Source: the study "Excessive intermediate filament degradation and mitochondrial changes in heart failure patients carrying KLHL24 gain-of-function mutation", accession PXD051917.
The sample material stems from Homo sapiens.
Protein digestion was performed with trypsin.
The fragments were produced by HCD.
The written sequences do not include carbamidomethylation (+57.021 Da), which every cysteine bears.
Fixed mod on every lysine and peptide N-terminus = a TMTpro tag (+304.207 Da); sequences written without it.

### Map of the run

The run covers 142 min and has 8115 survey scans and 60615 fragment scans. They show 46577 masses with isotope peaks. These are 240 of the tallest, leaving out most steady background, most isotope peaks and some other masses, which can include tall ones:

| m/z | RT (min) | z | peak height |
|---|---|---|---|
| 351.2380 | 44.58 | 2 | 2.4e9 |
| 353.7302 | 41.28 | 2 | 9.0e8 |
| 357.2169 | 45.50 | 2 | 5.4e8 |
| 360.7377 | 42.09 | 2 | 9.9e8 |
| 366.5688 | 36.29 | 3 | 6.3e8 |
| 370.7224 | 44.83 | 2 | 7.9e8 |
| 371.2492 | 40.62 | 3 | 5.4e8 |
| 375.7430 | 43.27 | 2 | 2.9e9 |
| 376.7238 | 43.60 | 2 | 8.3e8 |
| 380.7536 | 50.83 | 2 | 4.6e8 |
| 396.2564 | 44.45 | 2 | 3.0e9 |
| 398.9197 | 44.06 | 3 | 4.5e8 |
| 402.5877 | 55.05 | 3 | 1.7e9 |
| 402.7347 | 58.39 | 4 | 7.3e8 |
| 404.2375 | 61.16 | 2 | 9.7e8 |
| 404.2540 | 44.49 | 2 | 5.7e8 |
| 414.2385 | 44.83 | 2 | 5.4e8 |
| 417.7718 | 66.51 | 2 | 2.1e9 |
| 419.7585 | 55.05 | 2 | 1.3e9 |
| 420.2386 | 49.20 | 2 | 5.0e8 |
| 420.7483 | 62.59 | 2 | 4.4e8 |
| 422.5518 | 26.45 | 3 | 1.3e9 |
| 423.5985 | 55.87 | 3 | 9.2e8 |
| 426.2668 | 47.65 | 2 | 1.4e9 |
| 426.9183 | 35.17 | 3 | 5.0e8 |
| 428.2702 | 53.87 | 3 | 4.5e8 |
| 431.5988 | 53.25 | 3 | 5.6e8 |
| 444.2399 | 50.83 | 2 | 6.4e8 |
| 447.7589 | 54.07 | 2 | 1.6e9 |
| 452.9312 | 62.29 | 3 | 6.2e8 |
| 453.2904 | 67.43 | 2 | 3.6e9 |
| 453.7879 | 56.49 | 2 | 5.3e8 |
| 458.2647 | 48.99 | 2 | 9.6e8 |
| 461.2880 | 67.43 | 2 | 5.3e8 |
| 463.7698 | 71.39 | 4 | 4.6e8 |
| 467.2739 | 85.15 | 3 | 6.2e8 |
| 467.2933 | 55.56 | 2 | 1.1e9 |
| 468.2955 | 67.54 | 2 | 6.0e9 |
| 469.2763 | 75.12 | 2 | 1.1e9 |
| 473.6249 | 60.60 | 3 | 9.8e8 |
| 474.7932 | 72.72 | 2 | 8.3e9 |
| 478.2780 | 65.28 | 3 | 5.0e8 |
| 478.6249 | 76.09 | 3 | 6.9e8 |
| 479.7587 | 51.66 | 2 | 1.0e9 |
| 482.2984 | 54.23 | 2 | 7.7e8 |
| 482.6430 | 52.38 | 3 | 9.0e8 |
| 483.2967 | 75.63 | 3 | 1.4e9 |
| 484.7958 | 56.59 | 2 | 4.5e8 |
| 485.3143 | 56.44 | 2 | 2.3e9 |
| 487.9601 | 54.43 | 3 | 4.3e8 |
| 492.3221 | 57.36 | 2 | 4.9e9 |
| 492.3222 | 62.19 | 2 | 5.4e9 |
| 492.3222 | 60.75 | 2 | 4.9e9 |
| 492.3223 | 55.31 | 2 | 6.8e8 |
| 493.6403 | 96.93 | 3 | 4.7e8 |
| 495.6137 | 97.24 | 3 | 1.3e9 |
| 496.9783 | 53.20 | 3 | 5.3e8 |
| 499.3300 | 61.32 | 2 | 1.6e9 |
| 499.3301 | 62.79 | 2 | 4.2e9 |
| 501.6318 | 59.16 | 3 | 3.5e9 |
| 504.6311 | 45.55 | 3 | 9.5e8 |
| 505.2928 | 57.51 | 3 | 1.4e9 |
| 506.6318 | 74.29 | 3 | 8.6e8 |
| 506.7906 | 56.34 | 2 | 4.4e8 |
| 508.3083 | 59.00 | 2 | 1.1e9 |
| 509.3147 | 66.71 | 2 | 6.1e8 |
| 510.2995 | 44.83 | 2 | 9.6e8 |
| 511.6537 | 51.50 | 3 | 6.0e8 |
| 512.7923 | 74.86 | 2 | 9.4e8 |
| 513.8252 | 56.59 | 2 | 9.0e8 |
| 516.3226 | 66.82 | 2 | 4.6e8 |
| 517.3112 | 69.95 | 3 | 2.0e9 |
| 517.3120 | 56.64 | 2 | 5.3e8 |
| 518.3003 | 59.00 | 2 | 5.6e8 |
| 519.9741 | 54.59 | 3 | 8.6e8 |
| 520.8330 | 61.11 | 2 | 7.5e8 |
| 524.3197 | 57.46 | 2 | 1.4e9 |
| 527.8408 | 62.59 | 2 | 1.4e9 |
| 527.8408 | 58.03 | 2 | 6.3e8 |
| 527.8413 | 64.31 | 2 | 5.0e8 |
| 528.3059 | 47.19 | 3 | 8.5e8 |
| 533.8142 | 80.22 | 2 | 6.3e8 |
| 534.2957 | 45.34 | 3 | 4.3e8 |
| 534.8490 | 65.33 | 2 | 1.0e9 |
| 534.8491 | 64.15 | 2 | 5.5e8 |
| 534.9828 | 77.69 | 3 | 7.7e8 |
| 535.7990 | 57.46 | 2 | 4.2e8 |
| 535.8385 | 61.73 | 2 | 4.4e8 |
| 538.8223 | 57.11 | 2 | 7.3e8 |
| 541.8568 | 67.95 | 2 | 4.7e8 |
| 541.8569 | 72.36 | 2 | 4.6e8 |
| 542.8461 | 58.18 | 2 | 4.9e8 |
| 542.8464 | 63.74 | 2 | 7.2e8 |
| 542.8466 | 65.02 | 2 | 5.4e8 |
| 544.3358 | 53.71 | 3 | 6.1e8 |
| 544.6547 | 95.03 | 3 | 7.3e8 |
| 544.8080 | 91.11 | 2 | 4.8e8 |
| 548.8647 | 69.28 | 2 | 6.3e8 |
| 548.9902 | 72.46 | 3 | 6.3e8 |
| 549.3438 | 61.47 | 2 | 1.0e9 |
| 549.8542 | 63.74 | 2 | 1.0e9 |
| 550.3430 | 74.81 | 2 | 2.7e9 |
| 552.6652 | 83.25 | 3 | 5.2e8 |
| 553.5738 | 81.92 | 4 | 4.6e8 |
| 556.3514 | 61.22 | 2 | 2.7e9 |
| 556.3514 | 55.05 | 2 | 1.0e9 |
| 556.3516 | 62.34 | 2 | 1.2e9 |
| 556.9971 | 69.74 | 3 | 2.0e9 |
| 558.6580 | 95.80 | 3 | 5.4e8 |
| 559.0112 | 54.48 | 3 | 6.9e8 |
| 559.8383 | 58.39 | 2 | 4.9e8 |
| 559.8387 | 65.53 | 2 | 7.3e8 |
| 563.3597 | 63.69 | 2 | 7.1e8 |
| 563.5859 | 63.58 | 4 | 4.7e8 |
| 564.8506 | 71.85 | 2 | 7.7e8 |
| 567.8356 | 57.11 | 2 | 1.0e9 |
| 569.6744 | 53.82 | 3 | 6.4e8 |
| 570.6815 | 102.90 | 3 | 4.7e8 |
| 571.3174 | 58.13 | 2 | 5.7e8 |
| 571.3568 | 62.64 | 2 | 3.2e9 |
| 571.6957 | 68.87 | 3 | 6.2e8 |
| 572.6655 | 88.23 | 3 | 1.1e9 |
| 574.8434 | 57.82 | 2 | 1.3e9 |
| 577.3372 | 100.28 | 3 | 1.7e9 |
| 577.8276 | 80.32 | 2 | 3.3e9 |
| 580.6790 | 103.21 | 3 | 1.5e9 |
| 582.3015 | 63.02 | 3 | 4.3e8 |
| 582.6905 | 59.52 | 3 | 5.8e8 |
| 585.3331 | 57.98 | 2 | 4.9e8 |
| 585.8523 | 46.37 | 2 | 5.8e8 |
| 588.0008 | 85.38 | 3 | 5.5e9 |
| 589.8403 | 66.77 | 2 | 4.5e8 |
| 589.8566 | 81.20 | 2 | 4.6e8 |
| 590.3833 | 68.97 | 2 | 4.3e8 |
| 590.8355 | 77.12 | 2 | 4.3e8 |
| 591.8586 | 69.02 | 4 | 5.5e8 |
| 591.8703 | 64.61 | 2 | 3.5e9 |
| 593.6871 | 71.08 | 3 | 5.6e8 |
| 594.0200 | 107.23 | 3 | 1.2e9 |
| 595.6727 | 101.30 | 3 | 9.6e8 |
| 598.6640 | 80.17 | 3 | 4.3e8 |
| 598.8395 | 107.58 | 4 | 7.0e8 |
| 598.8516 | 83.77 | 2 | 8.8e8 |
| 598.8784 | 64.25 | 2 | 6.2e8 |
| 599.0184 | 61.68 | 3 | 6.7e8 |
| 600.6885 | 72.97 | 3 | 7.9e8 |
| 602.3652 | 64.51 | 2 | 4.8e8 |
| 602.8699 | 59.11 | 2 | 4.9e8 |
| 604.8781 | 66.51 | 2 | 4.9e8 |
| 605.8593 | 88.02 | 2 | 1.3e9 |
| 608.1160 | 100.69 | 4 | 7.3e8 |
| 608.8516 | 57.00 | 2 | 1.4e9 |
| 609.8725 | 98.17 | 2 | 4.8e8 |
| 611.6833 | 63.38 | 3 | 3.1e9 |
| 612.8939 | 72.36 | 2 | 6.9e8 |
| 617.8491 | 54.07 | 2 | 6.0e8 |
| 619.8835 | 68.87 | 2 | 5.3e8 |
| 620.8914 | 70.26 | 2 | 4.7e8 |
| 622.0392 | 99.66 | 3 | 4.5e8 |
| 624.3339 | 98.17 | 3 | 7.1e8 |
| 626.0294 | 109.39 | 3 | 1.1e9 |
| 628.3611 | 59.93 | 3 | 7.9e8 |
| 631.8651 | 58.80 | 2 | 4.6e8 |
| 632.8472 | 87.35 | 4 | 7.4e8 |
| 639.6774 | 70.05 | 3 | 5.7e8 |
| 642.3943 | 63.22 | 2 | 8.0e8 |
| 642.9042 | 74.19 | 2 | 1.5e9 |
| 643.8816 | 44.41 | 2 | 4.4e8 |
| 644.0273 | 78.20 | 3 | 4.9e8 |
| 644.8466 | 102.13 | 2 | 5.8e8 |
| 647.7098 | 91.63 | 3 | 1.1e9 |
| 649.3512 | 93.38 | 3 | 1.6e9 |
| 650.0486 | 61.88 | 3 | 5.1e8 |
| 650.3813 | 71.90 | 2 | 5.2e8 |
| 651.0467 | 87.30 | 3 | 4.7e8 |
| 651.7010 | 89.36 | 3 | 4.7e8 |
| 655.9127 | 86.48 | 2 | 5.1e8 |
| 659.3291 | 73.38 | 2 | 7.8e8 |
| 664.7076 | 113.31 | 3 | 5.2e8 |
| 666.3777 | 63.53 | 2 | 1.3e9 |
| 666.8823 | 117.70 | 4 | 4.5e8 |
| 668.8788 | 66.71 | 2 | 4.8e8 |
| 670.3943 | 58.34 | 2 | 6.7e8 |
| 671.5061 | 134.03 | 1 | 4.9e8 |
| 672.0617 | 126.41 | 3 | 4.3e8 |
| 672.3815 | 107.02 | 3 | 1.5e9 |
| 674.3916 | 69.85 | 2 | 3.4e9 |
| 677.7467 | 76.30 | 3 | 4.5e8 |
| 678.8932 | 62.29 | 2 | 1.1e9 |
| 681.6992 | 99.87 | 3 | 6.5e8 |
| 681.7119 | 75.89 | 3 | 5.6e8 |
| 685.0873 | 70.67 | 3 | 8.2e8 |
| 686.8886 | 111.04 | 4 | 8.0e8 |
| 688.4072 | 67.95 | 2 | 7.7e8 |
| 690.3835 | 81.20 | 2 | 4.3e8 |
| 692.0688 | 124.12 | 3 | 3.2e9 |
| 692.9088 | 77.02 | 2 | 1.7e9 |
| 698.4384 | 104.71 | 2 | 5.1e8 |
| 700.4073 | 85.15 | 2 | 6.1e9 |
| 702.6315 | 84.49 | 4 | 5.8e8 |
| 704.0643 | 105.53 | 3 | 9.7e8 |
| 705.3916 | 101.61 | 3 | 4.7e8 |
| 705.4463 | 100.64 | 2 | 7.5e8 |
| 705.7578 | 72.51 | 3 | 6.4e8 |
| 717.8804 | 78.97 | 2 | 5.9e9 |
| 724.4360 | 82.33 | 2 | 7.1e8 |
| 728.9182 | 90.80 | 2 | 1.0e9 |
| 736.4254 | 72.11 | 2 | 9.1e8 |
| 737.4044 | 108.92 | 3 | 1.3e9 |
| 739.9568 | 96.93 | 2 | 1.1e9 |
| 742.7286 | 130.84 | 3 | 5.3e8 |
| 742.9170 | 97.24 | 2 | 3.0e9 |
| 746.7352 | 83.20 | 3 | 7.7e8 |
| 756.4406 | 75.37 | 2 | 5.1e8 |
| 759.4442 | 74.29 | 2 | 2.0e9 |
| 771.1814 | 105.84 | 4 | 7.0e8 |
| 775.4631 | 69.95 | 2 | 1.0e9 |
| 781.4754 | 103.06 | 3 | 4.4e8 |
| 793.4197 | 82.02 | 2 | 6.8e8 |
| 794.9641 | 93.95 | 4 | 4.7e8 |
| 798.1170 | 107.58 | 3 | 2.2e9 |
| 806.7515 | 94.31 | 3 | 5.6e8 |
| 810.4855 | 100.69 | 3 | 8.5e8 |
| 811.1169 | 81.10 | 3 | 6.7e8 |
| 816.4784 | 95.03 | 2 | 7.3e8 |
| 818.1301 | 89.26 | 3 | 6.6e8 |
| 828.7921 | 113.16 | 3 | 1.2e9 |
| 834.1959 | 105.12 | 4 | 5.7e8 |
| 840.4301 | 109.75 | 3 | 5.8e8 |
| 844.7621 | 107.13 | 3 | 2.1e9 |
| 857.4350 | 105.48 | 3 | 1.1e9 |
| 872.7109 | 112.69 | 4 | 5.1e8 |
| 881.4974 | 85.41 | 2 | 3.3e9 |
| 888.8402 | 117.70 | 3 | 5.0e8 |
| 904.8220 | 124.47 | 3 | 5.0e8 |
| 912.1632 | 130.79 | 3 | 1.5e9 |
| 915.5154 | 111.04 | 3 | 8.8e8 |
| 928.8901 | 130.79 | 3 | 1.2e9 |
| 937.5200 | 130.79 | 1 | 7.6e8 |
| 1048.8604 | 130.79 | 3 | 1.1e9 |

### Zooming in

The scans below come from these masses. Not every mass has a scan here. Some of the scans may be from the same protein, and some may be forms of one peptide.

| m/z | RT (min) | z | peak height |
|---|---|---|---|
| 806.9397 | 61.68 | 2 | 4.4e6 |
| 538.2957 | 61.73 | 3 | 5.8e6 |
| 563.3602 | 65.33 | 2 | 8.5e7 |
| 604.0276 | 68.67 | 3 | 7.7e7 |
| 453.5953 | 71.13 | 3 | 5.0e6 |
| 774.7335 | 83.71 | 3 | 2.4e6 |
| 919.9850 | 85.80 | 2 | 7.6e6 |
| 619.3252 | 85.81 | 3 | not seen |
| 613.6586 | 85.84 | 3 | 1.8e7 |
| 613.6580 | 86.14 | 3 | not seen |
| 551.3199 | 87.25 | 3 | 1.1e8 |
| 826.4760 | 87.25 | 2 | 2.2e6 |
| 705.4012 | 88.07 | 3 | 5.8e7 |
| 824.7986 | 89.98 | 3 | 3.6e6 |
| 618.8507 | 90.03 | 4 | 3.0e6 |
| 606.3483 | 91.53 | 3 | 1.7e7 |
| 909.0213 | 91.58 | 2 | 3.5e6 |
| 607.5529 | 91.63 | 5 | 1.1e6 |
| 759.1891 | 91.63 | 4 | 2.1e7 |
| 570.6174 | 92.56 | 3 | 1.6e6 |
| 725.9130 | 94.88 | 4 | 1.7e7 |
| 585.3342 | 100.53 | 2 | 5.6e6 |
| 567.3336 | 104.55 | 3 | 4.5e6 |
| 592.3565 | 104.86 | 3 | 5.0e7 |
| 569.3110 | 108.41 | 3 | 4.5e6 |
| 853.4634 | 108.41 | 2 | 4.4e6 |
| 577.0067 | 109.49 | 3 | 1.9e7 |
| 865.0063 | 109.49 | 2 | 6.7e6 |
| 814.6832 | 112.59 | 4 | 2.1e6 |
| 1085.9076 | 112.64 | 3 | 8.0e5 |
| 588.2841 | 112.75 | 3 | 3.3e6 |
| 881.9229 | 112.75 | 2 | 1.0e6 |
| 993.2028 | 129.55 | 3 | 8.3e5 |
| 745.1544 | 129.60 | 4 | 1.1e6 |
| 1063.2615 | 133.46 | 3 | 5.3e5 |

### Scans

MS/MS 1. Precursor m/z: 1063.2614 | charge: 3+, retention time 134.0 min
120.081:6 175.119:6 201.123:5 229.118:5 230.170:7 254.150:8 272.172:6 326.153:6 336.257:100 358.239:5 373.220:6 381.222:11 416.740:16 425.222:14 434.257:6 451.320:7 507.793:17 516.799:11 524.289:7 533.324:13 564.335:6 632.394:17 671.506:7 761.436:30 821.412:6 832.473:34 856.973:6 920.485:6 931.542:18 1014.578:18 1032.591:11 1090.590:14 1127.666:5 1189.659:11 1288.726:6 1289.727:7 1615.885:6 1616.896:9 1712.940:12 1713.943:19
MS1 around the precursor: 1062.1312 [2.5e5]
Best match: not identified
Seems to contain ions of: EVVEAVTIVETPPMVVVGIVGYVETPR, 3+, precursor 1062.93. Ions: 175.119 y1, 272.172 y2, 373.220 y3, 533.324 b2, 632.394 b3, 761.436 b4, 821.412 y7, 832.473 b5, 920.485 y8, 931.542 b6, 1032.591 b7, 1090.590 y10, 1189.659 y11, 1288.726 y12, 1615.885 y15, 1712.940 y16

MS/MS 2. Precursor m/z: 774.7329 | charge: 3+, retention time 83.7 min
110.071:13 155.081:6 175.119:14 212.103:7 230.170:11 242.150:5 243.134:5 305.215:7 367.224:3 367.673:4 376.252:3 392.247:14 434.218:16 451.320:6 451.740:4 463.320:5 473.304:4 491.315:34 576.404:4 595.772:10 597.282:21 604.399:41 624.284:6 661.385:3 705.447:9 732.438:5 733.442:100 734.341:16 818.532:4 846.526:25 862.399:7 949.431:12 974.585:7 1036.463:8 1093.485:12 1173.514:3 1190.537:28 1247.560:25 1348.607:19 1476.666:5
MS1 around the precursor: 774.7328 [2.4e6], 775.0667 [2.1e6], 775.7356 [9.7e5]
Best match: SVLELQTGPGSSQHYGAMR
Estimated confidence: 99%
From: Xin actin-binding repeat-containing protein 1 (XIRP1, Q702N8)
Identified fragments: 733.442 b4, 604.399 b3, 491.315 b2, 1190.537 y11, 846.526 b5, 1247.560 y12, 597.282 y5, 1348.607 y13, 734.341 y6, 434.218 y4, 392.247 b1, 175.119 y1, 110.071 imm(H), 1093.485 y10, 949.431 y8, 595.772 y11 2+, 705.447 a4, 1036.463 y9, 305.215 cleaved tag, 212.103 int(GPG), 974.585 b6, 862.399 y7, 155.081 int(GP), 624.284 y12 2+, 242.150 int(LQ), 243.134 int(LE), 463.320 a2, 1476.666 y14, 367.673 y6 2+, 473.304 b2-H2O, 576.404 a3, 818.532 a5, 1173.514 y11-NH3

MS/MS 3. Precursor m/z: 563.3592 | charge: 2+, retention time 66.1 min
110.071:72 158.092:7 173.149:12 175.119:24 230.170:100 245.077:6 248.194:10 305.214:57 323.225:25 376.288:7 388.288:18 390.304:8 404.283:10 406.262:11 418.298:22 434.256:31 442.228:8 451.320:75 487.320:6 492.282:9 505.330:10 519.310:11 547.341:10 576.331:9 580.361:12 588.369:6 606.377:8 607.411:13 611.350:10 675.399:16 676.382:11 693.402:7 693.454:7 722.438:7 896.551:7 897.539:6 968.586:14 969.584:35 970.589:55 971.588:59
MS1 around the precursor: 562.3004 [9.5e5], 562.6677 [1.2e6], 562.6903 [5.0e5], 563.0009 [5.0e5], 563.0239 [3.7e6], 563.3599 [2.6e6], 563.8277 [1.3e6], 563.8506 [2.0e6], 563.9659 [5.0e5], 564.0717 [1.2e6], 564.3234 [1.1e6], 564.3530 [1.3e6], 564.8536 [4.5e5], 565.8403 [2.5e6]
Best match: unassigned

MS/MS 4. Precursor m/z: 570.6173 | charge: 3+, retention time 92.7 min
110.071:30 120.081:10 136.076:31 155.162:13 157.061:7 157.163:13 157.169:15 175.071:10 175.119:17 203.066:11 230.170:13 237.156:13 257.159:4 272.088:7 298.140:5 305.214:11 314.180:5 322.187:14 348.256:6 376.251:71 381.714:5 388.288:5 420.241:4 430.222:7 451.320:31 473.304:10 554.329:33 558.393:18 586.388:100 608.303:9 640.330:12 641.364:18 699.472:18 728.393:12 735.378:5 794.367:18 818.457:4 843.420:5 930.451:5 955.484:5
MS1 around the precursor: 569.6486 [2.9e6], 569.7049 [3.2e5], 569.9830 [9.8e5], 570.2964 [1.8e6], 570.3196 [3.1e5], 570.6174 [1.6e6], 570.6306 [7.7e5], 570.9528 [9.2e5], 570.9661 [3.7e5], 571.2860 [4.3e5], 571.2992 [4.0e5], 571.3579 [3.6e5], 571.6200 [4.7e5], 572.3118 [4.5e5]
Best match: MGDADYLAAWHR
Estimated confidence: 90%
From: Protein deacetylase HDAC6 (HDAC6, Q9UBN7)
Identified fragments: 136.076 imm(Y), 110.071 imm(H), 794.367 b5, 175.119 y1, 640.330 y5, 305.214 cleaved tag, 608.303 b3

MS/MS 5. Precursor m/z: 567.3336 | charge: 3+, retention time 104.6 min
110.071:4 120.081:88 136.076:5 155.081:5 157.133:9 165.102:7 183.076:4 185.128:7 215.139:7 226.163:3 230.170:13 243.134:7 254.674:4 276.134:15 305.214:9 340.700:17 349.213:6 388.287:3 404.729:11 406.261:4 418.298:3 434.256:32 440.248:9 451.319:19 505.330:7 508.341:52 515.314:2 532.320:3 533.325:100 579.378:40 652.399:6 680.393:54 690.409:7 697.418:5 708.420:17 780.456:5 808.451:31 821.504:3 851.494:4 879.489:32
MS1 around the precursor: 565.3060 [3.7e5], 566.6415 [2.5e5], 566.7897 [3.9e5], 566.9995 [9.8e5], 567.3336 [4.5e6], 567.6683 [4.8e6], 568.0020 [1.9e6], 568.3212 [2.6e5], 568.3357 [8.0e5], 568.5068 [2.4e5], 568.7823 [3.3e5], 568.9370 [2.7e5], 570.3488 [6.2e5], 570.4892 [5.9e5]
Best match: EVFQALEAGK
Estimated confidence: 99%
From: Xin actin-binding repeat-containing protein 1 (XIRP1, Q702N8)
Identified fragments: 533.325 b2, 120.081 imm(F), 680.393 b3, 508.341 y2, 579.378 y3, 434.256 b1, 879.489 b5, 808.451 b4, 451.319 y1, 708.420 y4, 276.134 int(FQ), 305.214 cleaved tag, 157.133 int(AL-CO), 243.134 int(LE), 690.409 y4-H2O, 215.139 int(LE-CO), 185.128 int(AL), 505.330 a2, 652.399 a3, 780.456 a4, 254.674 y2 2+, 406.261 a1, 851.494 a5, 821.504 y5, 226.163 y1 2+, 515.314 b2-H2O

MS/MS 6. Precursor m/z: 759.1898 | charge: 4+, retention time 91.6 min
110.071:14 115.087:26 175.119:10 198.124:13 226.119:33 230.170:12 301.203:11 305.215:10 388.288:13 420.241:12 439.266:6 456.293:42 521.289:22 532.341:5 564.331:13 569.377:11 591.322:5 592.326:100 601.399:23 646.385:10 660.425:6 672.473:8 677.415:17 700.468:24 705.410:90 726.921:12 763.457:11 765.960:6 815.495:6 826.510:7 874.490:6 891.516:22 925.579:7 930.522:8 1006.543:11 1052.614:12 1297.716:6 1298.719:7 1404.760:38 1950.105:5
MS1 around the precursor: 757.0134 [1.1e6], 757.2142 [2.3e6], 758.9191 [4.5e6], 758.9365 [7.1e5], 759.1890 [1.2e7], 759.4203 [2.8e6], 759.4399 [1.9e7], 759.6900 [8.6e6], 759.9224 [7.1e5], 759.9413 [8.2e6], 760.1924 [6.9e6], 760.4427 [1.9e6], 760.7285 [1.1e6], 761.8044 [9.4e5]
Best match: DTAIPQPAKVPTTVDQGHIPLAR
Estimated confidence: 99%
From: Xin actin-binding repeat-containing protein 1 (XIRP1, Q702N8)
Identified fragments: 592.326 b3, 705.410 b4, 456.293 y4, 1404.760 y13, 226.119 int(PQ), 700.468 int(PAKV), 601.399 int(PAK), 521.289 b2, 891.516 y8, 677.415 a4, 110.071 imm(H), 198.124 int(PQ-CO), 564.331 a3, 420.241 b1, 1052.614 y17 2+, 569.377 y5, 763.457 y7, 1006.543 y9, 175.119 y1, 305.215 cleaved tag, 930.522 b6, 826.510 int(PQPAK), 925.579 int(PQPAKV), 874.490 y8-NH3, 439.266 y4-NH3, 765.960 b9 2+, 815.495 b10 2+

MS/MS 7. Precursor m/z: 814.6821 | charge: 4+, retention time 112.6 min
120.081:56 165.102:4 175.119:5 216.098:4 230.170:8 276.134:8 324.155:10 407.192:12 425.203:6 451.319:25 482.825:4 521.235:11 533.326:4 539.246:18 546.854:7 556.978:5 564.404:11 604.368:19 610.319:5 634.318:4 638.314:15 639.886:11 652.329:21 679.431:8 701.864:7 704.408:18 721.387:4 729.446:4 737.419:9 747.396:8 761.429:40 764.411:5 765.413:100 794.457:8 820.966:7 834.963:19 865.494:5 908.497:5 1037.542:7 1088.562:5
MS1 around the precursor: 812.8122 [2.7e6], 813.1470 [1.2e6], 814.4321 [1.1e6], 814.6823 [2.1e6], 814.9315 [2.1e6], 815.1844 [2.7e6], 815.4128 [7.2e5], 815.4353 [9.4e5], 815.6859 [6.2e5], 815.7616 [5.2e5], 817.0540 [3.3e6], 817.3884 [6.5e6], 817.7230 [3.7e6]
Best match: KNLQDAENFFQFQGDADDLK
Estimated confidence: 99%
From: Spectrin beta chain, erythrocytic (SPTB, P11277)
Identified fragments: 120.081 imm(F), 761.429 b8 2+, 451.319 y1, 604.368 b5 2+, 834.963 b9 2+, 704.408 b7 2+, 639.886 b6 2+, 564.404 y2, 276.134 int(FQ), 679.431 y3, 794.457 y4, 546.854 b4 2+, 1037.542 y7, 865.494 y5, 908.497 b10 2+, 482.825 b3 2+

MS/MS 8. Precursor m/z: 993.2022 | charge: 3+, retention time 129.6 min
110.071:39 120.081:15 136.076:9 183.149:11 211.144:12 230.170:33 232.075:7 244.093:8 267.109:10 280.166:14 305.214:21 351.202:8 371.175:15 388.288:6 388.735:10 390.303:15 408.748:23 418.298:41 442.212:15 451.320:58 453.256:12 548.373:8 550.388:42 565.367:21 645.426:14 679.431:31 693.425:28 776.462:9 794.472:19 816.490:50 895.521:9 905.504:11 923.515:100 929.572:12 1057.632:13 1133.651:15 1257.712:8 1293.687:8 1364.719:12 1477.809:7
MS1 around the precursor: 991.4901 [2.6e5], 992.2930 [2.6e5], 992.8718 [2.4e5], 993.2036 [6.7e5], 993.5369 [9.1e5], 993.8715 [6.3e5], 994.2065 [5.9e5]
Best match: LFQTEPLCAIQDAEGAIHEVK
Estimated confidence: 99%
From: Xin actin-binding repeat-containing protein 1 (XIRP1, Q702N8)
Identified fragments: 923.515 b5, 451.320 y1, 816.490 y4, 550.388 y2, 418.298 b1, 110.071 imm(H), 679.431 y3, 693.425 b3, 408.748 y4 2+, 305.214 cleaved tag, 565.367 b2, 794.472 b4, 442.212 int(PLCA), 1133.651 b7, 120.081 imm(F), 371.175 int(PLC), 390.303 a1, 1057.632 y7, 211.144 int(PL), 929.572 y5, 1364.719 b9, 183.149 int(PL-CO), 905.504 b5-H2O, 267.109 int(HE), 895.521 a5, 776.462 b4-H2O, 244.093 int(QD), 1293.687 b8, 1257.712 y9, 1477.809 b10, 232.075 int(CA)

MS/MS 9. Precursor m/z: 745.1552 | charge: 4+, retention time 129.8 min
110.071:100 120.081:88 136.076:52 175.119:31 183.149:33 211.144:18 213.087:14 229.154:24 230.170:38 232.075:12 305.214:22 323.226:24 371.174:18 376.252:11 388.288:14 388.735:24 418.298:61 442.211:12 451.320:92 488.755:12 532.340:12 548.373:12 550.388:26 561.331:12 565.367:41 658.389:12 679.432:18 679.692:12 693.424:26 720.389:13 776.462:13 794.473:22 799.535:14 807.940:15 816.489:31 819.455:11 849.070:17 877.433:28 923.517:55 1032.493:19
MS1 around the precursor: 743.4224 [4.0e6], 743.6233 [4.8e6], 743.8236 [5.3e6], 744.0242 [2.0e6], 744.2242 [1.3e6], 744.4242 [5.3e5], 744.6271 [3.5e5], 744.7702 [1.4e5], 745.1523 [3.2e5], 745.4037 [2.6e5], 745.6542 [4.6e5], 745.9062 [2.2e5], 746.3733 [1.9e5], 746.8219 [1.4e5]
Same neutral mass as scan 8, in a different charge state and at about the same time. Shared peaks include scan 8's b2, b3, b4, b5, y1, y2, y3 and y4.
Best match: LFQTEPLCAIQDAEGAIHEVK
Estimated confidence: 90%
From: Xin actin-binding repeat-containing protein 1 (XIRP1, Q702N8)
Identified fragments: 110.071 imm(H), 451.320 y1, 120.081 imm(F), 418.298 b1, 923.517 b5, 565.367 b2, 183.149 int(PL-CO), 816.489 y4, 550.388 y2, 693.424 b3, 794.473 b4, 305.214 cleaved tag, 679.432 y3, 371.174 int(PLC), 211.144 int(PL), 776.462 b4-H2O, 442.211 int(PLCA), 232.075 int(CA)

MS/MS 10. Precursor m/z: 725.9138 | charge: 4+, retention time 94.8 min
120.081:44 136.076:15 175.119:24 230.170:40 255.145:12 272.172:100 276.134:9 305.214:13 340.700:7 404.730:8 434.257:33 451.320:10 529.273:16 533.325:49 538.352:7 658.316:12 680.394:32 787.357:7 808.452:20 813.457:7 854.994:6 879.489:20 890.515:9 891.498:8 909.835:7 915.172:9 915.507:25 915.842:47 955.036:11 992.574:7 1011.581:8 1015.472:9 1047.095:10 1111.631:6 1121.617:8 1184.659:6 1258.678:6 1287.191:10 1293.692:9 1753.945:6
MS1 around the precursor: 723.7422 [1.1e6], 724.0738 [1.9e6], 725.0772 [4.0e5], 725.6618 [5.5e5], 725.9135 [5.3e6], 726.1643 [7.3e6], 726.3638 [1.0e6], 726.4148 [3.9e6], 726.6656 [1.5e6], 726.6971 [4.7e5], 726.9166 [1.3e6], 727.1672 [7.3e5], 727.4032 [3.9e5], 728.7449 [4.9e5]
Against scan 5, this peptide measures about 1200.65 Da heavier. Shared peaks include scan 5's b1, b2, b3, b4 and b5. Shifted by that mass, divided by the ion's charge: that scan's y2 2+ to 854.994 (y9 2+ here).
Best match: EVFQALEAGKKEEQEPR
Estimated confidence: 99%
From: Xin actin-binding repeat-containing protein 1 (XIRP1, Q702N8)
Identified fragments: 272.172 y2, 533.325 b2, 120.081 imm(F), 434.257 b1, 680.394 b3, 175.119 y1, 808.452 b4, 879.489 b5, 529.273 y4, 305.214 cleaved tag, 658.316 y5, 255.145 y2-NH3, 955.036 y11 2+, 1047.095 y13 2+, 276.134 int(FQ), 890.515 y10 2+, 1011.581 y12 2+, 1121.617 b7, 992.574 b6, 787.357 y6, 1184.659 y15 2+, 854.994 y9 2+

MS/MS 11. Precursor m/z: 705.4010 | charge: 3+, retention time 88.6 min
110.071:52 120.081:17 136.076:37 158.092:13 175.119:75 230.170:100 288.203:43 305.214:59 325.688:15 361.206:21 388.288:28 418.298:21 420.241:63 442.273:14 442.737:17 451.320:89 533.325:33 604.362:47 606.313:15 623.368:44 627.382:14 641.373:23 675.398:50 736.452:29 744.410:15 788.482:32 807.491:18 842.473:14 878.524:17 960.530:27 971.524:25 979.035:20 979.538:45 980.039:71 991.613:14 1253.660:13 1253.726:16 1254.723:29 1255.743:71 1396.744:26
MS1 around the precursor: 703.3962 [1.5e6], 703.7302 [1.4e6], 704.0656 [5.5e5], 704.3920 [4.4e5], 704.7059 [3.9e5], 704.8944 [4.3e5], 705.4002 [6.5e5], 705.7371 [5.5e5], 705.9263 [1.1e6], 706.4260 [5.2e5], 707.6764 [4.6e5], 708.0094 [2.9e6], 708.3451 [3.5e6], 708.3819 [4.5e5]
Best match: LGSRPSLQEQSPLELR
Estimated confidence: 90%
From: Xin actin-binding repeat-containing protein 1 (XIRP1, Q702N8)
Identified fragments: 175.119 y1, 305.214 cleaved tag, 288.203 y2, 1254.723 b9-H2O, 1396.744 y12, 971.524 y8, 418.298 b1, 744.410 b11 2+, 627.382 y5, 842.473 y7, 158.092 y1-NH3
Likely co-fragmented peptide: DLAALGDK, 2+, precursor 705.93. Ions: 451.320 y1, 533.325 b2, 604.362 b3, 623.368 y3, 675.398 b4, 736.452 y4, 788.482 b5, 807.491 y5, 878.524 y6, 960.530 b7, 991.613 y7

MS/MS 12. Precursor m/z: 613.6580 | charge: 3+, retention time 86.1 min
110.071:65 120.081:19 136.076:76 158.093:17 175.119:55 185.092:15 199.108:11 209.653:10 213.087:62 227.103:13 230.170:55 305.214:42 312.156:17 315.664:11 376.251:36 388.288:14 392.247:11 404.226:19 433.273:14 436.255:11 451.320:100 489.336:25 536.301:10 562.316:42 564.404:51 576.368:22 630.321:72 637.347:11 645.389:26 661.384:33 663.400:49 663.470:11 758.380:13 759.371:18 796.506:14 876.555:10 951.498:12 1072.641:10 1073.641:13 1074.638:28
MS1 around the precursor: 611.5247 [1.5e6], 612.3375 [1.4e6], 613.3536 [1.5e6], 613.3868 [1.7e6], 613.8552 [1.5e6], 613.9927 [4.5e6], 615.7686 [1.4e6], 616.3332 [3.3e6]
Best match: ALSSMSSLQPEASAR
Estimated confidence: 99%
From: Xin actin-binding repeat-containing protein 1 (XIRP1, Q702N8)
Identified fragments: 630.321 y6, 175.119 y1, 663.400 b4, 305.214 cleaved tag, 376.251 b1, 645.389 b4-H2O, 489.336 b2, 576.368 b3, 404.226 y4, 158.093 y1-NH3, 758.380 y7, 315.664 y6 2+

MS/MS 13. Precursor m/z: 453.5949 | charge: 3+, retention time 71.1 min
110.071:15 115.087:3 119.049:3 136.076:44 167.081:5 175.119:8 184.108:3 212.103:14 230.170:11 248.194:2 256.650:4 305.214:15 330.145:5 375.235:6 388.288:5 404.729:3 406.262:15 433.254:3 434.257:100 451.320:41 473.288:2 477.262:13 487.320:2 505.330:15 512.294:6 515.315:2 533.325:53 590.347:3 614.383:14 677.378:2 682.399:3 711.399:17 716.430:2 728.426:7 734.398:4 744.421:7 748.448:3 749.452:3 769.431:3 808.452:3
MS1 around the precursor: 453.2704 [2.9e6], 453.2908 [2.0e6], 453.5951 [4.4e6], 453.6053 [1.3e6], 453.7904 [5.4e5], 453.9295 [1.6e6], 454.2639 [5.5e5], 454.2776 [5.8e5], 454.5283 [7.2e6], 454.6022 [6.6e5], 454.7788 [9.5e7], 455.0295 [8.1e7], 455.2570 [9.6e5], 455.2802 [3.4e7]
Best match: GDLSGLHSLR
Estimated confidence: 90%
From: Xin actin-binding repeat-containing protein 1 (XIRP1, Q702N8)
Identified fragments: 110.071 imm(H), 305.214 cleaved tag, 477.262 b2, 175.119 y1, 512.294 y4, 375.235 y3, 256.650 y4 2+, 734.398 b5, 769.431 y7, 682.399 y6, 590.347 b3, 677.378 b4

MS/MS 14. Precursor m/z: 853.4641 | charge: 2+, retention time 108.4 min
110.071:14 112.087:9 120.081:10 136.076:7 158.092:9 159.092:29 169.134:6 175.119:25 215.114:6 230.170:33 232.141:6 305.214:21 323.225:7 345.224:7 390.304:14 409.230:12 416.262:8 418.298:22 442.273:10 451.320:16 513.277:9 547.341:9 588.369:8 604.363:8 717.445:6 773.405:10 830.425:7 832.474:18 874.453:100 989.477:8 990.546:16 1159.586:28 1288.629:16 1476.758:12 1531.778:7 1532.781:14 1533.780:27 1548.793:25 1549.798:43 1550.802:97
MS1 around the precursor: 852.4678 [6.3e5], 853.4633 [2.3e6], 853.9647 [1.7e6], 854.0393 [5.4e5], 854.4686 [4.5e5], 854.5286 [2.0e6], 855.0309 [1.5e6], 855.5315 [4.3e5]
Best match: LEGLDTGWNALGR
Estimated confidence: 99%
From: Spectrin beta chain, erythrocytic (SPTB, P11277)
Identified fragments: 874.453 y8, 159.092 imm(W), 1159.586 y11, 175.119 y1, 418.298 b1, 305.214 cleaved tag, 832.474 b5, 990.546 b7, 1288.629 y12, 390.304 a1, 773.405 y7, 112.087 imm(R-NH3), 513.277 y5-NH3, 547.341 b2, 158.092 y1-NH3, 989.477 y9, 416.262 y4, 604.363 b3, 345.224 y3, 232.141 y2, 215.114 y2-NH3, 717.445 b4

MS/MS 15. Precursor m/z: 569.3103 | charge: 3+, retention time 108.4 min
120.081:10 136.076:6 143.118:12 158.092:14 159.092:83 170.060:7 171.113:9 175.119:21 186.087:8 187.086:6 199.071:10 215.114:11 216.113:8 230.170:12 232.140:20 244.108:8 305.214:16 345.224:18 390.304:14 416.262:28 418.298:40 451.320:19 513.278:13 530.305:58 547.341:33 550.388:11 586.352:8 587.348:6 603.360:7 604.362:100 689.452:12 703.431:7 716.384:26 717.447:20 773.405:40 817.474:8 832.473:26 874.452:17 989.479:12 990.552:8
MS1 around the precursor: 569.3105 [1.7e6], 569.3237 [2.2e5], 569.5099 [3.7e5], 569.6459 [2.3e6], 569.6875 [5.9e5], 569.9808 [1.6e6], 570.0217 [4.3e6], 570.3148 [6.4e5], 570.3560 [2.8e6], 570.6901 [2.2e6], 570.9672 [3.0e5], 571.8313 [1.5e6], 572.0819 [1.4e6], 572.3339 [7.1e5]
Same neutral mass as scan 14, at another charge and at about the same time. The peaks in common include that scan's b7, y1, y2, y3, y4, y7, y8 and y9.
Best match: LEGLDTGWNALGR
Estimated confidence: 99%
From: Spectrin beta chain, erythrocytic (SPTB, P11277)
Identified fragments: 604.362 b3, 159.092 imm(W), 530.305 y5, 773.405 y7, 418.298 b1, 547.341 b2, 416.262 y4, 716.384 y6, 832.473 b5, 175.119 y1, 232.140 y2, 717.447 b4, 345.224 y3, 874.452 y8, 305.214 cleaved tag, 390.304 a1, 158.092 y1-NH3, 513.278 y5-NH3, 689.452 a4, 143.118 int(GL-CO), 989.479 y9, 215.114 y2-NH3, 171.113 int(GL), 586.352 b3-H2O, 186.087 int(NA), 990.552 b7, 244.108 int(GW), 216.113 int(GW-CO)

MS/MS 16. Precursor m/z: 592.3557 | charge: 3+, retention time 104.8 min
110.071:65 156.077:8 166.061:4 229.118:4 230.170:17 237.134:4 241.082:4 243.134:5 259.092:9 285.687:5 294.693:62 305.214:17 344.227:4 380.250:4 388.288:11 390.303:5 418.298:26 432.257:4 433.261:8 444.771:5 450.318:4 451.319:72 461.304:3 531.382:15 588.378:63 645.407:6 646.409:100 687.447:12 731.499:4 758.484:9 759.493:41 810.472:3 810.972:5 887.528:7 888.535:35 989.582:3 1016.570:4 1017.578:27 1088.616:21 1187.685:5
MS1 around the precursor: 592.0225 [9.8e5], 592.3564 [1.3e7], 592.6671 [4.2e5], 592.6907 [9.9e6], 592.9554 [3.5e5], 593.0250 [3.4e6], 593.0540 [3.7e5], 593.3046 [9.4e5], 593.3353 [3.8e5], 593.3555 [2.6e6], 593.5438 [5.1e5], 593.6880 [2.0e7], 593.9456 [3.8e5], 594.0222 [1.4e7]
Best match: LLDIEEAVHK
Estimated confidence: 99%
From: Xin actin-binding repeat-containing protein 1 (XIRP1, Q702N8)
Identified fragments: 646.409 b3, 451.319 y1, 110.071 imm(H), 588.378 y2, 294.693 y2 2+, 759.493 b4, 888.535 b5, 1017.578 b6, 418.298 b1, 1088.616 b7, 305.214 cleaved tag, 531.382 b2, 687.447 y3, 259.092 int(EE), 758.484 y4, 887.528 y5, 390.303 a1, 243.134 int(IE), 1187.685 b8, 1016.570 y6, 241.082 int(EE-H2O), 731.499 a4, 237.134 int(VH), 229.118 int(LD), 344.227 y3 2+, 989.582 a6

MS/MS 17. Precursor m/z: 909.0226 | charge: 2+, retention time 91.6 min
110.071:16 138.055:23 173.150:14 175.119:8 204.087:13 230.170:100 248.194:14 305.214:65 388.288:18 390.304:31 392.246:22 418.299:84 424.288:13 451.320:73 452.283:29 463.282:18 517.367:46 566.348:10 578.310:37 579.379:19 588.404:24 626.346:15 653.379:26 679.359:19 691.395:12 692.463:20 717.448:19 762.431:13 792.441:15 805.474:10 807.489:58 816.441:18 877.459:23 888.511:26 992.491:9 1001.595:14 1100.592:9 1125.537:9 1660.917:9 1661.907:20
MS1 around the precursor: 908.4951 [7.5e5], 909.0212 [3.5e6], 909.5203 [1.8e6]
Best match: LVAEGNLYSDK
Estimated confidence: 99%
From: Spectrin beta chain, erythrocytic (SPTB, P11277)
Identified fragments: 418.299 b1, 451.320 y1, 305.214 cleaved tag, 517.367 b2, 390.304 a1, 888.511 b6, 653.379 y3, 588.404 b3, 717.448 b4, 816.441 y4, 1001.595 b7, 566.348 y2, 1100.592 y7

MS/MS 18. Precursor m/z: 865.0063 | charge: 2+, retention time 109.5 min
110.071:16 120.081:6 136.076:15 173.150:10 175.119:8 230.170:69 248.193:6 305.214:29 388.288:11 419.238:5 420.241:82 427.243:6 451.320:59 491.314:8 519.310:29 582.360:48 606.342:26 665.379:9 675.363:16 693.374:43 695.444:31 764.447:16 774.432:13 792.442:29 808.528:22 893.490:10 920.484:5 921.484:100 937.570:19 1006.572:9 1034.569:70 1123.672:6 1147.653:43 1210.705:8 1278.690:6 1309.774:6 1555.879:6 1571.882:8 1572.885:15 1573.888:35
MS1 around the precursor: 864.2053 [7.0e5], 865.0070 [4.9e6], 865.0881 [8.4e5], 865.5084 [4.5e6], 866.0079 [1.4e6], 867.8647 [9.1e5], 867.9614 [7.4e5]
Best match: DVSSVELLMK
Estimated confidence: 99%
From: Spectrin beta chain, erythrocytic (SPTB, P11277)
Identified fragments: 921.484 b6, 420.241 b1, 1034.569 b7, 451.320 y1, 582.360 y2, 693.374 b4, 1147.653 b8, 695.444 y3, 305.214 cleaved tag, 792.442 b5, 519.310 b2, 606.342 b3, 808.528 y4, 937.570 y5, 764.447 a5, 675.363 b4-H2O, 774.432 b5-H2O, 893.490 a6, 665.379 a4, 1006.572 a7, 491.314 a2, 1210.705 y8, 1278.690 b9, 1123.672 y7, 1309.774 y9

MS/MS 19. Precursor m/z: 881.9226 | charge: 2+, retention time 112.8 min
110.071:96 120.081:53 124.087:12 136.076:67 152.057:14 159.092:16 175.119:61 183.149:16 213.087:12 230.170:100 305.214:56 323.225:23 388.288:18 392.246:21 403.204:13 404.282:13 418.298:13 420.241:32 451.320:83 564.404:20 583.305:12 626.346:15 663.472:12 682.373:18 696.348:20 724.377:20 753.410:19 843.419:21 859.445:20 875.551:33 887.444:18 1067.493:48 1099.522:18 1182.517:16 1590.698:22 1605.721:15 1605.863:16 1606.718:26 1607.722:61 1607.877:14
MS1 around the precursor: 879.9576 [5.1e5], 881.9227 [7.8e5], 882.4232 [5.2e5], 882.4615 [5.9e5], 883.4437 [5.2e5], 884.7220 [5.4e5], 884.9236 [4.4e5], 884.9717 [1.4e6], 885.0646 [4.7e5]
Best match: FEDFLGSMENNR
Estimated confidence: 90%
From: Spectrin beta chain, erythrocytic (SPTB, P11277)
Identified fragments: 175.119 y1, 305.214 cleaved tag, 120.081 imm(F), 1067.493 y9, 843.419 b4, 696.348 b3, 1182.517 y10, 403.204 y3

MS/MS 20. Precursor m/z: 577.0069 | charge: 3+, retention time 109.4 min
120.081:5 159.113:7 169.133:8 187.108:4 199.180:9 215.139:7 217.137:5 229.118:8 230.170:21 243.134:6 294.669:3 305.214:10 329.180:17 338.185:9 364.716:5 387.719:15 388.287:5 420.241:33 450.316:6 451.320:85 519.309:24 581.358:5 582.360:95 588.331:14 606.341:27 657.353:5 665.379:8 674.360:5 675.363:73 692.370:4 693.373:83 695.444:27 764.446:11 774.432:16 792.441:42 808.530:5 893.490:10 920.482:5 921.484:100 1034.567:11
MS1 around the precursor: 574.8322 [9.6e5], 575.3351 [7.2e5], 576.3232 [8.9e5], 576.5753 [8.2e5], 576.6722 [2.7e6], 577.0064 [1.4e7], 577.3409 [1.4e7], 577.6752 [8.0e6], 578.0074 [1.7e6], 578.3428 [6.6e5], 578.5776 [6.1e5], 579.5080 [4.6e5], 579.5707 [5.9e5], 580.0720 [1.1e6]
The same neutral mass as scan 18, at another charge and at about the same time. Recurring here: scan 18's b4, b5, b6, b7, y1, y2, y3 and y4.
Best match: DVSSVELLMK
Estimated confidence: 99%
From: Spectrin beta chain, erythrocytic (SPTB, P11277)
Identified fragments: 921.484 b6, 582.360 y2, 451.320 y1, 693.373 b4, 675.363 b4-H2O, 792.441 b5, 420.241 b1, 695.444 y3, 606.341 b3, 519.309 b2, 774.432 b5-H2O, 588.331 b3-H2O, 1034.567 b7, 764.446 a5, 305.214 cleaved tag, 893.490 a6, 665.379 a4, 229.118 int(VE), 159.113 int(VS-CO), 215.139 int(EL-CO), 243.134 int(EL), 808.530 y4, 187.108 int(VS)

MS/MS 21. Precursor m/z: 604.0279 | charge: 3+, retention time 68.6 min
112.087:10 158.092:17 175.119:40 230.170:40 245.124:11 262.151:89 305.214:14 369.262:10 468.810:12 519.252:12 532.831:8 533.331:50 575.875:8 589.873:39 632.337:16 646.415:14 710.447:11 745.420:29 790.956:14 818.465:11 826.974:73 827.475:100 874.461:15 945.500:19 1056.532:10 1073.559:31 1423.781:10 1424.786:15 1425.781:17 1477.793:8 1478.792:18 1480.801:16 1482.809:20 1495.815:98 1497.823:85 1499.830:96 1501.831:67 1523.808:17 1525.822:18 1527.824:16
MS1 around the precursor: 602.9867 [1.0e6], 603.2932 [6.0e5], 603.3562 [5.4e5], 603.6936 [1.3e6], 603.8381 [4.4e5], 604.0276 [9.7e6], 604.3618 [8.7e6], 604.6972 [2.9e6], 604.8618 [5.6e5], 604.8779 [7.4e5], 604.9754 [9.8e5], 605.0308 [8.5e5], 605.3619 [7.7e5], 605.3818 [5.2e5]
Best match: KQAEILQESR
Estimated confidence: 99%
From: Tubulin-specific chaperone A (TBCA, O75347)
Identified fragments: 262.151 y2, 533.331 b4 2+, 175.119 y1, 589.873 b5 2+, 1073.559 y9, 745.420 y6, 945.500 y8, 158.092 y1-NH3, 632.337 y5, 874.461 y7, 305.214 cleaved tag, 646.415 b6 2+, 519.252 y4, 468.810 b3 2+, 245.124 y2-NH3, 710.447 b7 2+, 369.262 b1 2+, 1056.532 y9-NH3, 112.087 imm(R-NH3)

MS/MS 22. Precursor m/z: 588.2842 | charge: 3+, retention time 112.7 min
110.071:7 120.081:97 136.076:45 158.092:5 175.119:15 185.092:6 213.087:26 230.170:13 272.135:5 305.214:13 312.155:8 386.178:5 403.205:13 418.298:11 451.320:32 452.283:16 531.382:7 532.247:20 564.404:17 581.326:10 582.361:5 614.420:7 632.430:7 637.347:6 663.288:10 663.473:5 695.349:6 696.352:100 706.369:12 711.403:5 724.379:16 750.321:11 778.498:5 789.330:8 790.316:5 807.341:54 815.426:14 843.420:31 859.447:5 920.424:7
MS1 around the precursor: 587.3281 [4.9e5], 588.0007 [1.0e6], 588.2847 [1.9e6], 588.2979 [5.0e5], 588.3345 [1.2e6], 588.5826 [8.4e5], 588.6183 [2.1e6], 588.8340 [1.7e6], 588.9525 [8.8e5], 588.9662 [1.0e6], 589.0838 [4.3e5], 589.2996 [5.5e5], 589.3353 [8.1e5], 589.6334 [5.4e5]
The same neutral mass as scan 19, at another charge and at about the same time. Shared peaks include scan 19's b3, b4, y1 and y3.
Best match: FEDFLGSMENNR
Estimated confidence: 99%
From: Spectrin beta chain, erythrocytic (SPTB, P11277)
Identified fragments: 696.352 b3, 120.081 imm(F), 807.341 y7, 843.420 b4, 532.247 y4, 452.283 b1, 175.119 y1, 815.426 a4, 403.205 y3, 305.214 cleaved tag, 750.321 y6, 581.326 b2, 663.288 y5, 789.330 y7-H2O, 920.424 y8, 386.178 y3-NH3, 790.316 y7-NH3, 158.092 y1-NH3, 272.135 y2-NH3
Likely co-fragmented peptide: SSGTSYPDVLK, 3+, precursor 588.00. Ions: 451.320 y1, 564.404 y2, 637.347 b4, 663.473 y3, 724.379 b5, 778.498 y4

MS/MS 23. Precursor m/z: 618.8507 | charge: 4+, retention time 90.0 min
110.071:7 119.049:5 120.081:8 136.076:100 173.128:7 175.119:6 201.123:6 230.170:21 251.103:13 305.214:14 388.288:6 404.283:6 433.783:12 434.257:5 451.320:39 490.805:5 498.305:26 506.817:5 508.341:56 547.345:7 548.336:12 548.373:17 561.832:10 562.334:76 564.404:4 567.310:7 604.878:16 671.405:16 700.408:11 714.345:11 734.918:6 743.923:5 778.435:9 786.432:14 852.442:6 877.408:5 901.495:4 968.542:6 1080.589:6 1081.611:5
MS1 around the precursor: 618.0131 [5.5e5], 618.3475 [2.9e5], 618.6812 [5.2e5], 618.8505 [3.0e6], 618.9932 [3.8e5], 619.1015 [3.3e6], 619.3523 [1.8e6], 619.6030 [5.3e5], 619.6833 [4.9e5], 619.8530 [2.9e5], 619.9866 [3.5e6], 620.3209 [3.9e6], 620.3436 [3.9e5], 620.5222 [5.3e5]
Best match: EKEQIYSSLDYGK
Estimated confidence: 99%
From: Spectrin beta chain, erythrocytic (SPTB, P11277)
Identified fragments: 136.076 imm(Y), 562.334 b4 2+, 508.341 y2, 451.320 y1, 498.305 b3 2+, 671.405 y3, 786.432 y4, 305.214 cleaved tag, 251.103 int(YS), 433.783 b2 2+, 700.408 b6 2+, 778.435 b8-H2O 2+, 173.128 int(SL-CO), 734.918 b7-H2O 2+, 201.123 int(SL), 968.542 y6-H2O, 434.257 b1, 743.923 b7 2+, 901.495 b10 2+

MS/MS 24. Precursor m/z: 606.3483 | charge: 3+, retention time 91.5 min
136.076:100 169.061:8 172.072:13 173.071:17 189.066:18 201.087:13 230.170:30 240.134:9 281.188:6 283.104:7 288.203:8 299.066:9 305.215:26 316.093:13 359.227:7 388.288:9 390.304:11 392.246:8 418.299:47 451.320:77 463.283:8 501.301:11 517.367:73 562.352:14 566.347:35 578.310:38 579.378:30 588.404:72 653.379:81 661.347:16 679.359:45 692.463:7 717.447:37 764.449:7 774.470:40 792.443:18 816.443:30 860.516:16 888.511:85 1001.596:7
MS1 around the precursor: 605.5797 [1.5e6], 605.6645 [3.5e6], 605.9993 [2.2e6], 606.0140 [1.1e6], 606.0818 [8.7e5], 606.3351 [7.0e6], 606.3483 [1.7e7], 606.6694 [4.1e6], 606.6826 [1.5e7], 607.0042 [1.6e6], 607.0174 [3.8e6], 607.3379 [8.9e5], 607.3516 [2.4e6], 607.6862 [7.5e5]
The same neutral mass as scan 17, in a different charge state and at about the same time. Shared peaks include scan 17's b3, b4, b6, b7, y1, y2, y3 and y4.
Best match: LVAEGNLYSDK
Estimated confidence: 99%
From: Spectrin beta chain, erythrocytic (SPTB, P11277)
Identified fragments: 136.076 imm(Y), 888.511 b6, 653.379 y3, 451.320 y1, 517.367 b2, 588.404 b3, 418.299 b1, 774.470 b5, 717.447 b4, 566.347 y2, 816.443 y4, 305.215 cleaved tag, 860.516 a6, 201.087 int(AE), 172.072 int(GN), 390.304 a1, 1001.596 b7

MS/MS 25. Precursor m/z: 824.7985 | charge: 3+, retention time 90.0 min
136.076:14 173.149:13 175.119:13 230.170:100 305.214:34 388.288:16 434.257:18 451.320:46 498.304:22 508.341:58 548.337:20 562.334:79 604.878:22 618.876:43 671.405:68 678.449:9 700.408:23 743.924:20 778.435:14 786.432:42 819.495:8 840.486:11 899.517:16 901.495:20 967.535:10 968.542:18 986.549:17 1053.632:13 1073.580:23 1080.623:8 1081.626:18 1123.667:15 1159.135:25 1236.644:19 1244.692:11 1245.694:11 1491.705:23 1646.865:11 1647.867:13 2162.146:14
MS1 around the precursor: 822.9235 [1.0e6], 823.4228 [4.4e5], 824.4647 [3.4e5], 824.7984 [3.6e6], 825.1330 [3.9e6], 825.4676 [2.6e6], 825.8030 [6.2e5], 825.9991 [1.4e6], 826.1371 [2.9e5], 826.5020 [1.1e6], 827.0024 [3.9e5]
The same neutral mass as scan 23, at another charge and at about the same time. Shared peaks include scan 23's b4 2+, b6 2+, b7 2+, b10 2+, y1, y2, y3 and y4.
Best match: EKEQIYSSLDYGK
Estimated confidence: 99%
From: Spectrin beta chain, erythrocytic (SPTB, P11277)
Identified fragments: 562.334 b4 2+, 671.405 y3, 508.341 y2, 451.320 y1, 618.876 b5 2+, 786.432 y4, 305.214 cleaved tag, 1073.580 y7, 700.408 b6 2+, 498.304 b3 2+, 901.495 b10 2+, 743.924 b7 2+, 1236.644 y8, 434.257 b1, 968.542 y6-H2O, 986.549 y6, 899.517 y5, 1123.667 b4, 136.076 imm(Y), 778.435 b8-H2O 2+

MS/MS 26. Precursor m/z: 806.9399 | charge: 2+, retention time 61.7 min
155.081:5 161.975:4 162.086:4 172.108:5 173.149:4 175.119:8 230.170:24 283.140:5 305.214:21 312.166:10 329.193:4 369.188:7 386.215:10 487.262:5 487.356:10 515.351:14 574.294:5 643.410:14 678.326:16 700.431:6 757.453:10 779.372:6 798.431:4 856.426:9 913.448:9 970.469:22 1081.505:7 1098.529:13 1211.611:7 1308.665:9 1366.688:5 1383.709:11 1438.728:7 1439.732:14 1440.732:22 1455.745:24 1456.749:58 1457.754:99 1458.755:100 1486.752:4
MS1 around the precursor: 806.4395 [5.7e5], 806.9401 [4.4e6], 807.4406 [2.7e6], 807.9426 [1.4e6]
Best match: PLQGGPGQSTGPGR
Estimated confidence: 99%
From: Xin actin-binding repeat-containing protein 1 (XIRP1, Q702N8)
Identified fragments: 970.469 y11, 305.214 cleaved tag, 515.351 b2, 643.410 b3, 1098.529 y12, 312.166 y3-NH3, 757.453 b5, 487.356 a2, 386.215 y4, 856.426 y9, 913.448 y10, 175.119 y1, 369.188 y4-NH3, 1081.505 y12-NH3, 1211.611 y13, 700.431 b4, 487.262 y5, 574.294 y6, 283.140 int(PGQ), 329.193 y3, 798.431 precursor-NH3 2+

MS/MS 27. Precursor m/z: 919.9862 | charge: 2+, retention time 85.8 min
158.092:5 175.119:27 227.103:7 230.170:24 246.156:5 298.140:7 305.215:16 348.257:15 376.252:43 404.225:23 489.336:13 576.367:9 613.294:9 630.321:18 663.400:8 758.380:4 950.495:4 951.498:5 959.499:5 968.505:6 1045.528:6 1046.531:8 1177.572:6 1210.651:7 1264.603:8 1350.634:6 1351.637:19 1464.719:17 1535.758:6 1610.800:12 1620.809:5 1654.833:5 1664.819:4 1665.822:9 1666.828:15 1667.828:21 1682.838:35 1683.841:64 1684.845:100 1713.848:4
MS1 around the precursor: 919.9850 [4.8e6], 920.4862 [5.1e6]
The same neutral mass as scan 12, in a different charge state and at about the same time. Recurring here: that scan's b1, b2, b3, b4, y1, y4, y6 and y7.
Best match: ALSSMSSLQPEASAR
Estimated confidence: 99%
From: Xin actin-binding repeat-containing protein 1 (XIRP1, Q702N8)
Identified fragments: 376.252 b1, 175.119 y1, 404.225 y4, 630.321 y6, 305.215 cleaved tag, 348.257 a1, 489.336 b2, 576.367 b3, 613.294 y6-NH3, 663.400 b4, 298.140 int(PEA), 1045.528 y10, 968.505 b7, 1350.634 y13, 246.156 y2, 158.092 y1-NH3, 758.380 y7, 950.495 b7-H2O

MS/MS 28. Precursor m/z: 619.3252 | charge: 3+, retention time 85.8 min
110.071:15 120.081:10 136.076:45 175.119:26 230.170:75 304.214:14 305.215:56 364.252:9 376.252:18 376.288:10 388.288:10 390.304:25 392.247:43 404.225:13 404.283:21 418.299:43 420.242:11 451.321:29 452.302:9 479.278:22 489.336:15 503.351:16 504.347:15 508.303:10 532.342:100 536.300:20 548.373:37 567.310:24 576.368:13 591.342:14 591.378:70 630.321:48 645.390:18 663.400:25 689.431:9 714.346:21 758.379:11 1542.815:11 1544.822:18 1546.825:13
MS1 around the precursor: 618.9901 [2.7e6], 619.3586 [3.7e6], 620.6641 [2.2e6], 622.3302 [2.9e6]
Best match: ALSSM[Oxidation]SSLQPEASAR picked at isotope +1
Estimated confidence: 99%
From: Xin actin-binding repeat-containing protein 1 (XIRP1, Q702N8)
Identified fragments: 305.215 cleaved tag, 630.321 y6, 548.373 a3, 175.119 y1, 663.400 b4, 376.252 b1, 645.390 b4-H2O, 489.336 b2, 576.368 b3, 404.225 y4, 758.379 y7

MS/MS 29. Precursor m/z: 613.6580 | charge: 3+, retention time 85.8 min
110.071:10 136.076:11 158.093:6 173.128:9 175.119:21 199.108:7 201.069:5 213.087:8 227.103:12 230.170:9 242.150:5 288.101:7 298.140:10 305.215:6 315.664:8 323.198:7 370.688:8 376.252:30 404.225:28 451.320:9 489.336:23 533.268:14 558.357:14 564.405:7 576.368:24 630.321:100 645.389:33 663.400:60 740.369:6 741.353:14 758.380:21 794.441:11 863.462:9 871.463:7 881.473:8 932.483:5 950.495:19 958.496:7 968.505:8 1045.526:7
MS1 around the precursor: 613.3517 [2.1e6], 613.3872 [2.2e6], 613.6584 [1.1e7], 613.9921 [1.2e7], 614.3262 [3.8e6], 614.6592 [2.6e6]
Same precursor as scan 12 and at about the same time. Shared peaks include scan 12's b2, b3, b4, y1, y4, y6, y6 2+ and y7.
Best match: ALSSMSSLQPEASAR
Estimated confidence: 99%
From: Xin actin-binding repeat-containing protein 1 (XIRP1, Q702N8)
Identified fragments: 630.321 y6, 663.400 b4, 645.389 b4-H2O, 376.252 b1, 404.225 y4, 576.368 b3, 489.336 b2, 758.380 y7, 175.119 y1, 950.495 b7-H2O, 741.353 y7-NH3, 533.268 y5, 558.357 b3-H2O, 227.103 int(PE), 794.441 b5, 298.140 int(PEA), 863.462 b6-H2O, 315.664 y6 2+, 881.473 b6, 968.505 b7, 370.688 y7-H2O 2+, 199.108 int(PE-CO), 871.463 y8, 1045.526 y10, 958.496 y9, 740.369 y7-H2O, 158.093 y1-NH3, 305.215 cleaved tag, 242.150 int(LQ)

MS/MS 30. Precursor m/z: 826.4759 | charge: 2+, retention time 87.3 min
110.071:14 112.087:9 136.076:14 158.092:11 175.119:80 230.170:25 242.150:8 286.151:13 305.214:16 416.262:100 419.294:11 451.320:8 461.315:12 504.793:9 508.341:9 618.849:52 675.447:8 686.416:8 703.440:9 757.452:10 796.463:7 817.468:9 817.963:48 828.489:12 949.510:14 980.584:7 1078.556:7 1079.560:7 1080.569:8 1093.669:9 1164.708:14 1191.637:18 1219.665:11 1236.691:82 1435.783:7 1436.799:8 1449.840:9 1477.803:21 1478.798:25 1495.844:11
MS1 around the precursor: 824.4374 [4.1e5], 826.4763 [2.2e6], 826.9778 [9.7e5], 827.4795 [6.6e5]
Best match: RLEAAYLDLQR
Estimated confidence: 99%
From: Tubulin-specific chaperone A (TBCA, O75347)
Identified fragments: 416.262 y3, 1236.691 b8, 175.119 y1, 618.849 b8 2+, 817.963 precursor-NH3 2+, 1191.637 y10, 305.214 cleaved tag, 136.076 imm(Y), 949.510 y8, 286.151 y2-NH3, 461.315 b1, 828.489 b5-NH3, 158.092 y1-NH3, 1219.665 b8-NH3, 757.452 b4-NH3, 817.468 precursor-H2O 2+, 703.440 b3, 112.087 imm(R-NH3), 504.793 b6 2+, 1080.569 y9 iso2, 242.150 int(LQ), 675.447 a3, 686.416 b3-NH3, 1079.560 y9 iso1, 1078.556 y9

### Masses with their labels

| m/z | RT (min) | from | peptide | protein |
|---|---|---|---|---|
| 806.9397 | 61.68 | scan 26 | PLQGGPGQSTGPGR | XIRP1 |
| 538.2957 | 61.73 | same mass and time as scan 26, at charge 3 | PLQGGPGQSTGPGR | XIRP1 |
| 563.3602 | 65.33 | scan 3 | not assigned | - |
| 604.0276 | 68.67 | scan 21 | KQAEILQESR | TBCA |
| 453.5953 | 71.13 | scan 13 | GDLSGLHSLR | XIRP1 |
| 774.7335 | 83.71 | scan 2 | SVLELQTGPGSSQHYGAMR | XIRP1 |
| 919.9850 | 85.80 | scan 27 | ALSSMSSLQPEASAR | XIRP1 |
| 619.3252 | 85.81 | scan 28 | ALSSM[Oxidation]SSLQPEASAR picked at isotope +1 | XIRP1 |
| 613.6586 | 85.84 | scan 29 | ALSSMSSLQPEASAR | XIRP1 |
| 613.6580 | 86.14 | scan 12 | ALSSMSSLQPEASAR | XIRP1 |
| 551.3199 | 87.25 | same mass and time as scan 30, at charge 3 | RLEAAYLDLQR | TBCA |
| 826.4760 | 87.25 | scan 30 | RLEAAYLDLQR | TBCA |
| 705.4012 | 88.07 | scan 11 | LGSRPSLQEQSPLELR | XIRP1 |
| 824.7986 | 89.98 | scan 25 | EKEQIYSSLDYGK | SPTB |
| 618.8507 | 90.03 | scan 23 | EKEQIYSSLDYGK | SPTB |
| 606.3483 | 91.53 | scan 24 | LVAEGNLYSDK | SPTB |
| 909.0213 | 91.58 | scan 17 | LVAEGNLYSDK | SPTB |
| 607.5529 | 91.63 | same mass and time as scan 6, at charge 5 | DTAIPQPAKVPTTVDQGHIPLAR | XIRP1 |
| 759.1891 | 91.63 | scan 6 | DTAIPQPAKVPTTVDQGHIPLAR | XIRP1 |
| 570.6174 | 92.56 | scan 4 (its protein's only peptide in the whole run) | MGDADYLAAWHR | HDAC6 (rests on one peptide) |
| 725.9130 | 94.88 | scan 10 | EVFQALEAGKKEEQEPR | XIRP1 |
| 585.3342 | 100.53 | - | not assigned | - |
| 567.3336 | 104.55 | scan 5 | EVFQALEAGK | XIRP1 |
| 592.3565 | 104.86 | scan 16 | LLDIEEAVHK | XIRP1 |
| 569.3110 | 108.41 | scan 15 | LEGLDTGWNALGR | SPTB |
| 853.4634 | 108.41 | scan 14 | LEGLDTGWNALGR | SPTB |
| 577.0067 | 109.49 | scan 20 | DVSSVELLMK | SPTB |
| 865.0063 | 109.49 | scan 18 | DVSSVELLMK | SPTB |
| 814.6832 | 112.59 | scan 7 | KNLQDAENFFQFQGDADDLK | SPTB |
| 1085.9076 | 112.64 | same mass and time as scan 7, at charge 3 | KNLQDAENFFQFQGDADDLK | SPTB |
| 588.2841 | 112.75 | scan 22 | FEDFLGSMENNR | SPTB |
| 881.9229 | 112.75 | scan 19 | FEDFLGSMENNR | SPTB |
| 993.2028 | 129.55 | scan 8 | LFQTEPLCAIQDAEGAIHEVK | XIRP1 |
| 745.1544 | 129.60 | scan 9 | LFQTEPLCAIQDAEGAIHEVK | XIRP1 |
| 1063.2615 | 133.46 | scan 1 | not assigned | - |

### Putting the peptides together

- Scans 2, 5, 6, 8, 9, 10, 11, 12, 13, 16, 26, 27, 28 and 29: 10 peptides of Xin actin-binding repeat-containing protein 1 (XIRP1, Q702N8). These scans cover residues 203-218, 234-254, 698-714, 936-945, 1180-1193, 1367-1389, 1547-1571 and 1748-1766 of its 1843 residues.
- Scans 7, 14, 15, 17, 18, 19, 20, 22, 23, 24 and 25: 6 peptides of Spectrin beta chain, erythrocytic (SPTB, P11277). These scans cover residues 655-667, 737-756, 1143-1155, 1210-1221, 1234-1244 and 1934-1943 of its 2137 residues.
- Scans 21 and 30: 2 peptides of Tubulin-specific chaperone A (TBCA, O75347). These scans cover residues 52-61 and 70-80 of its 108 residues.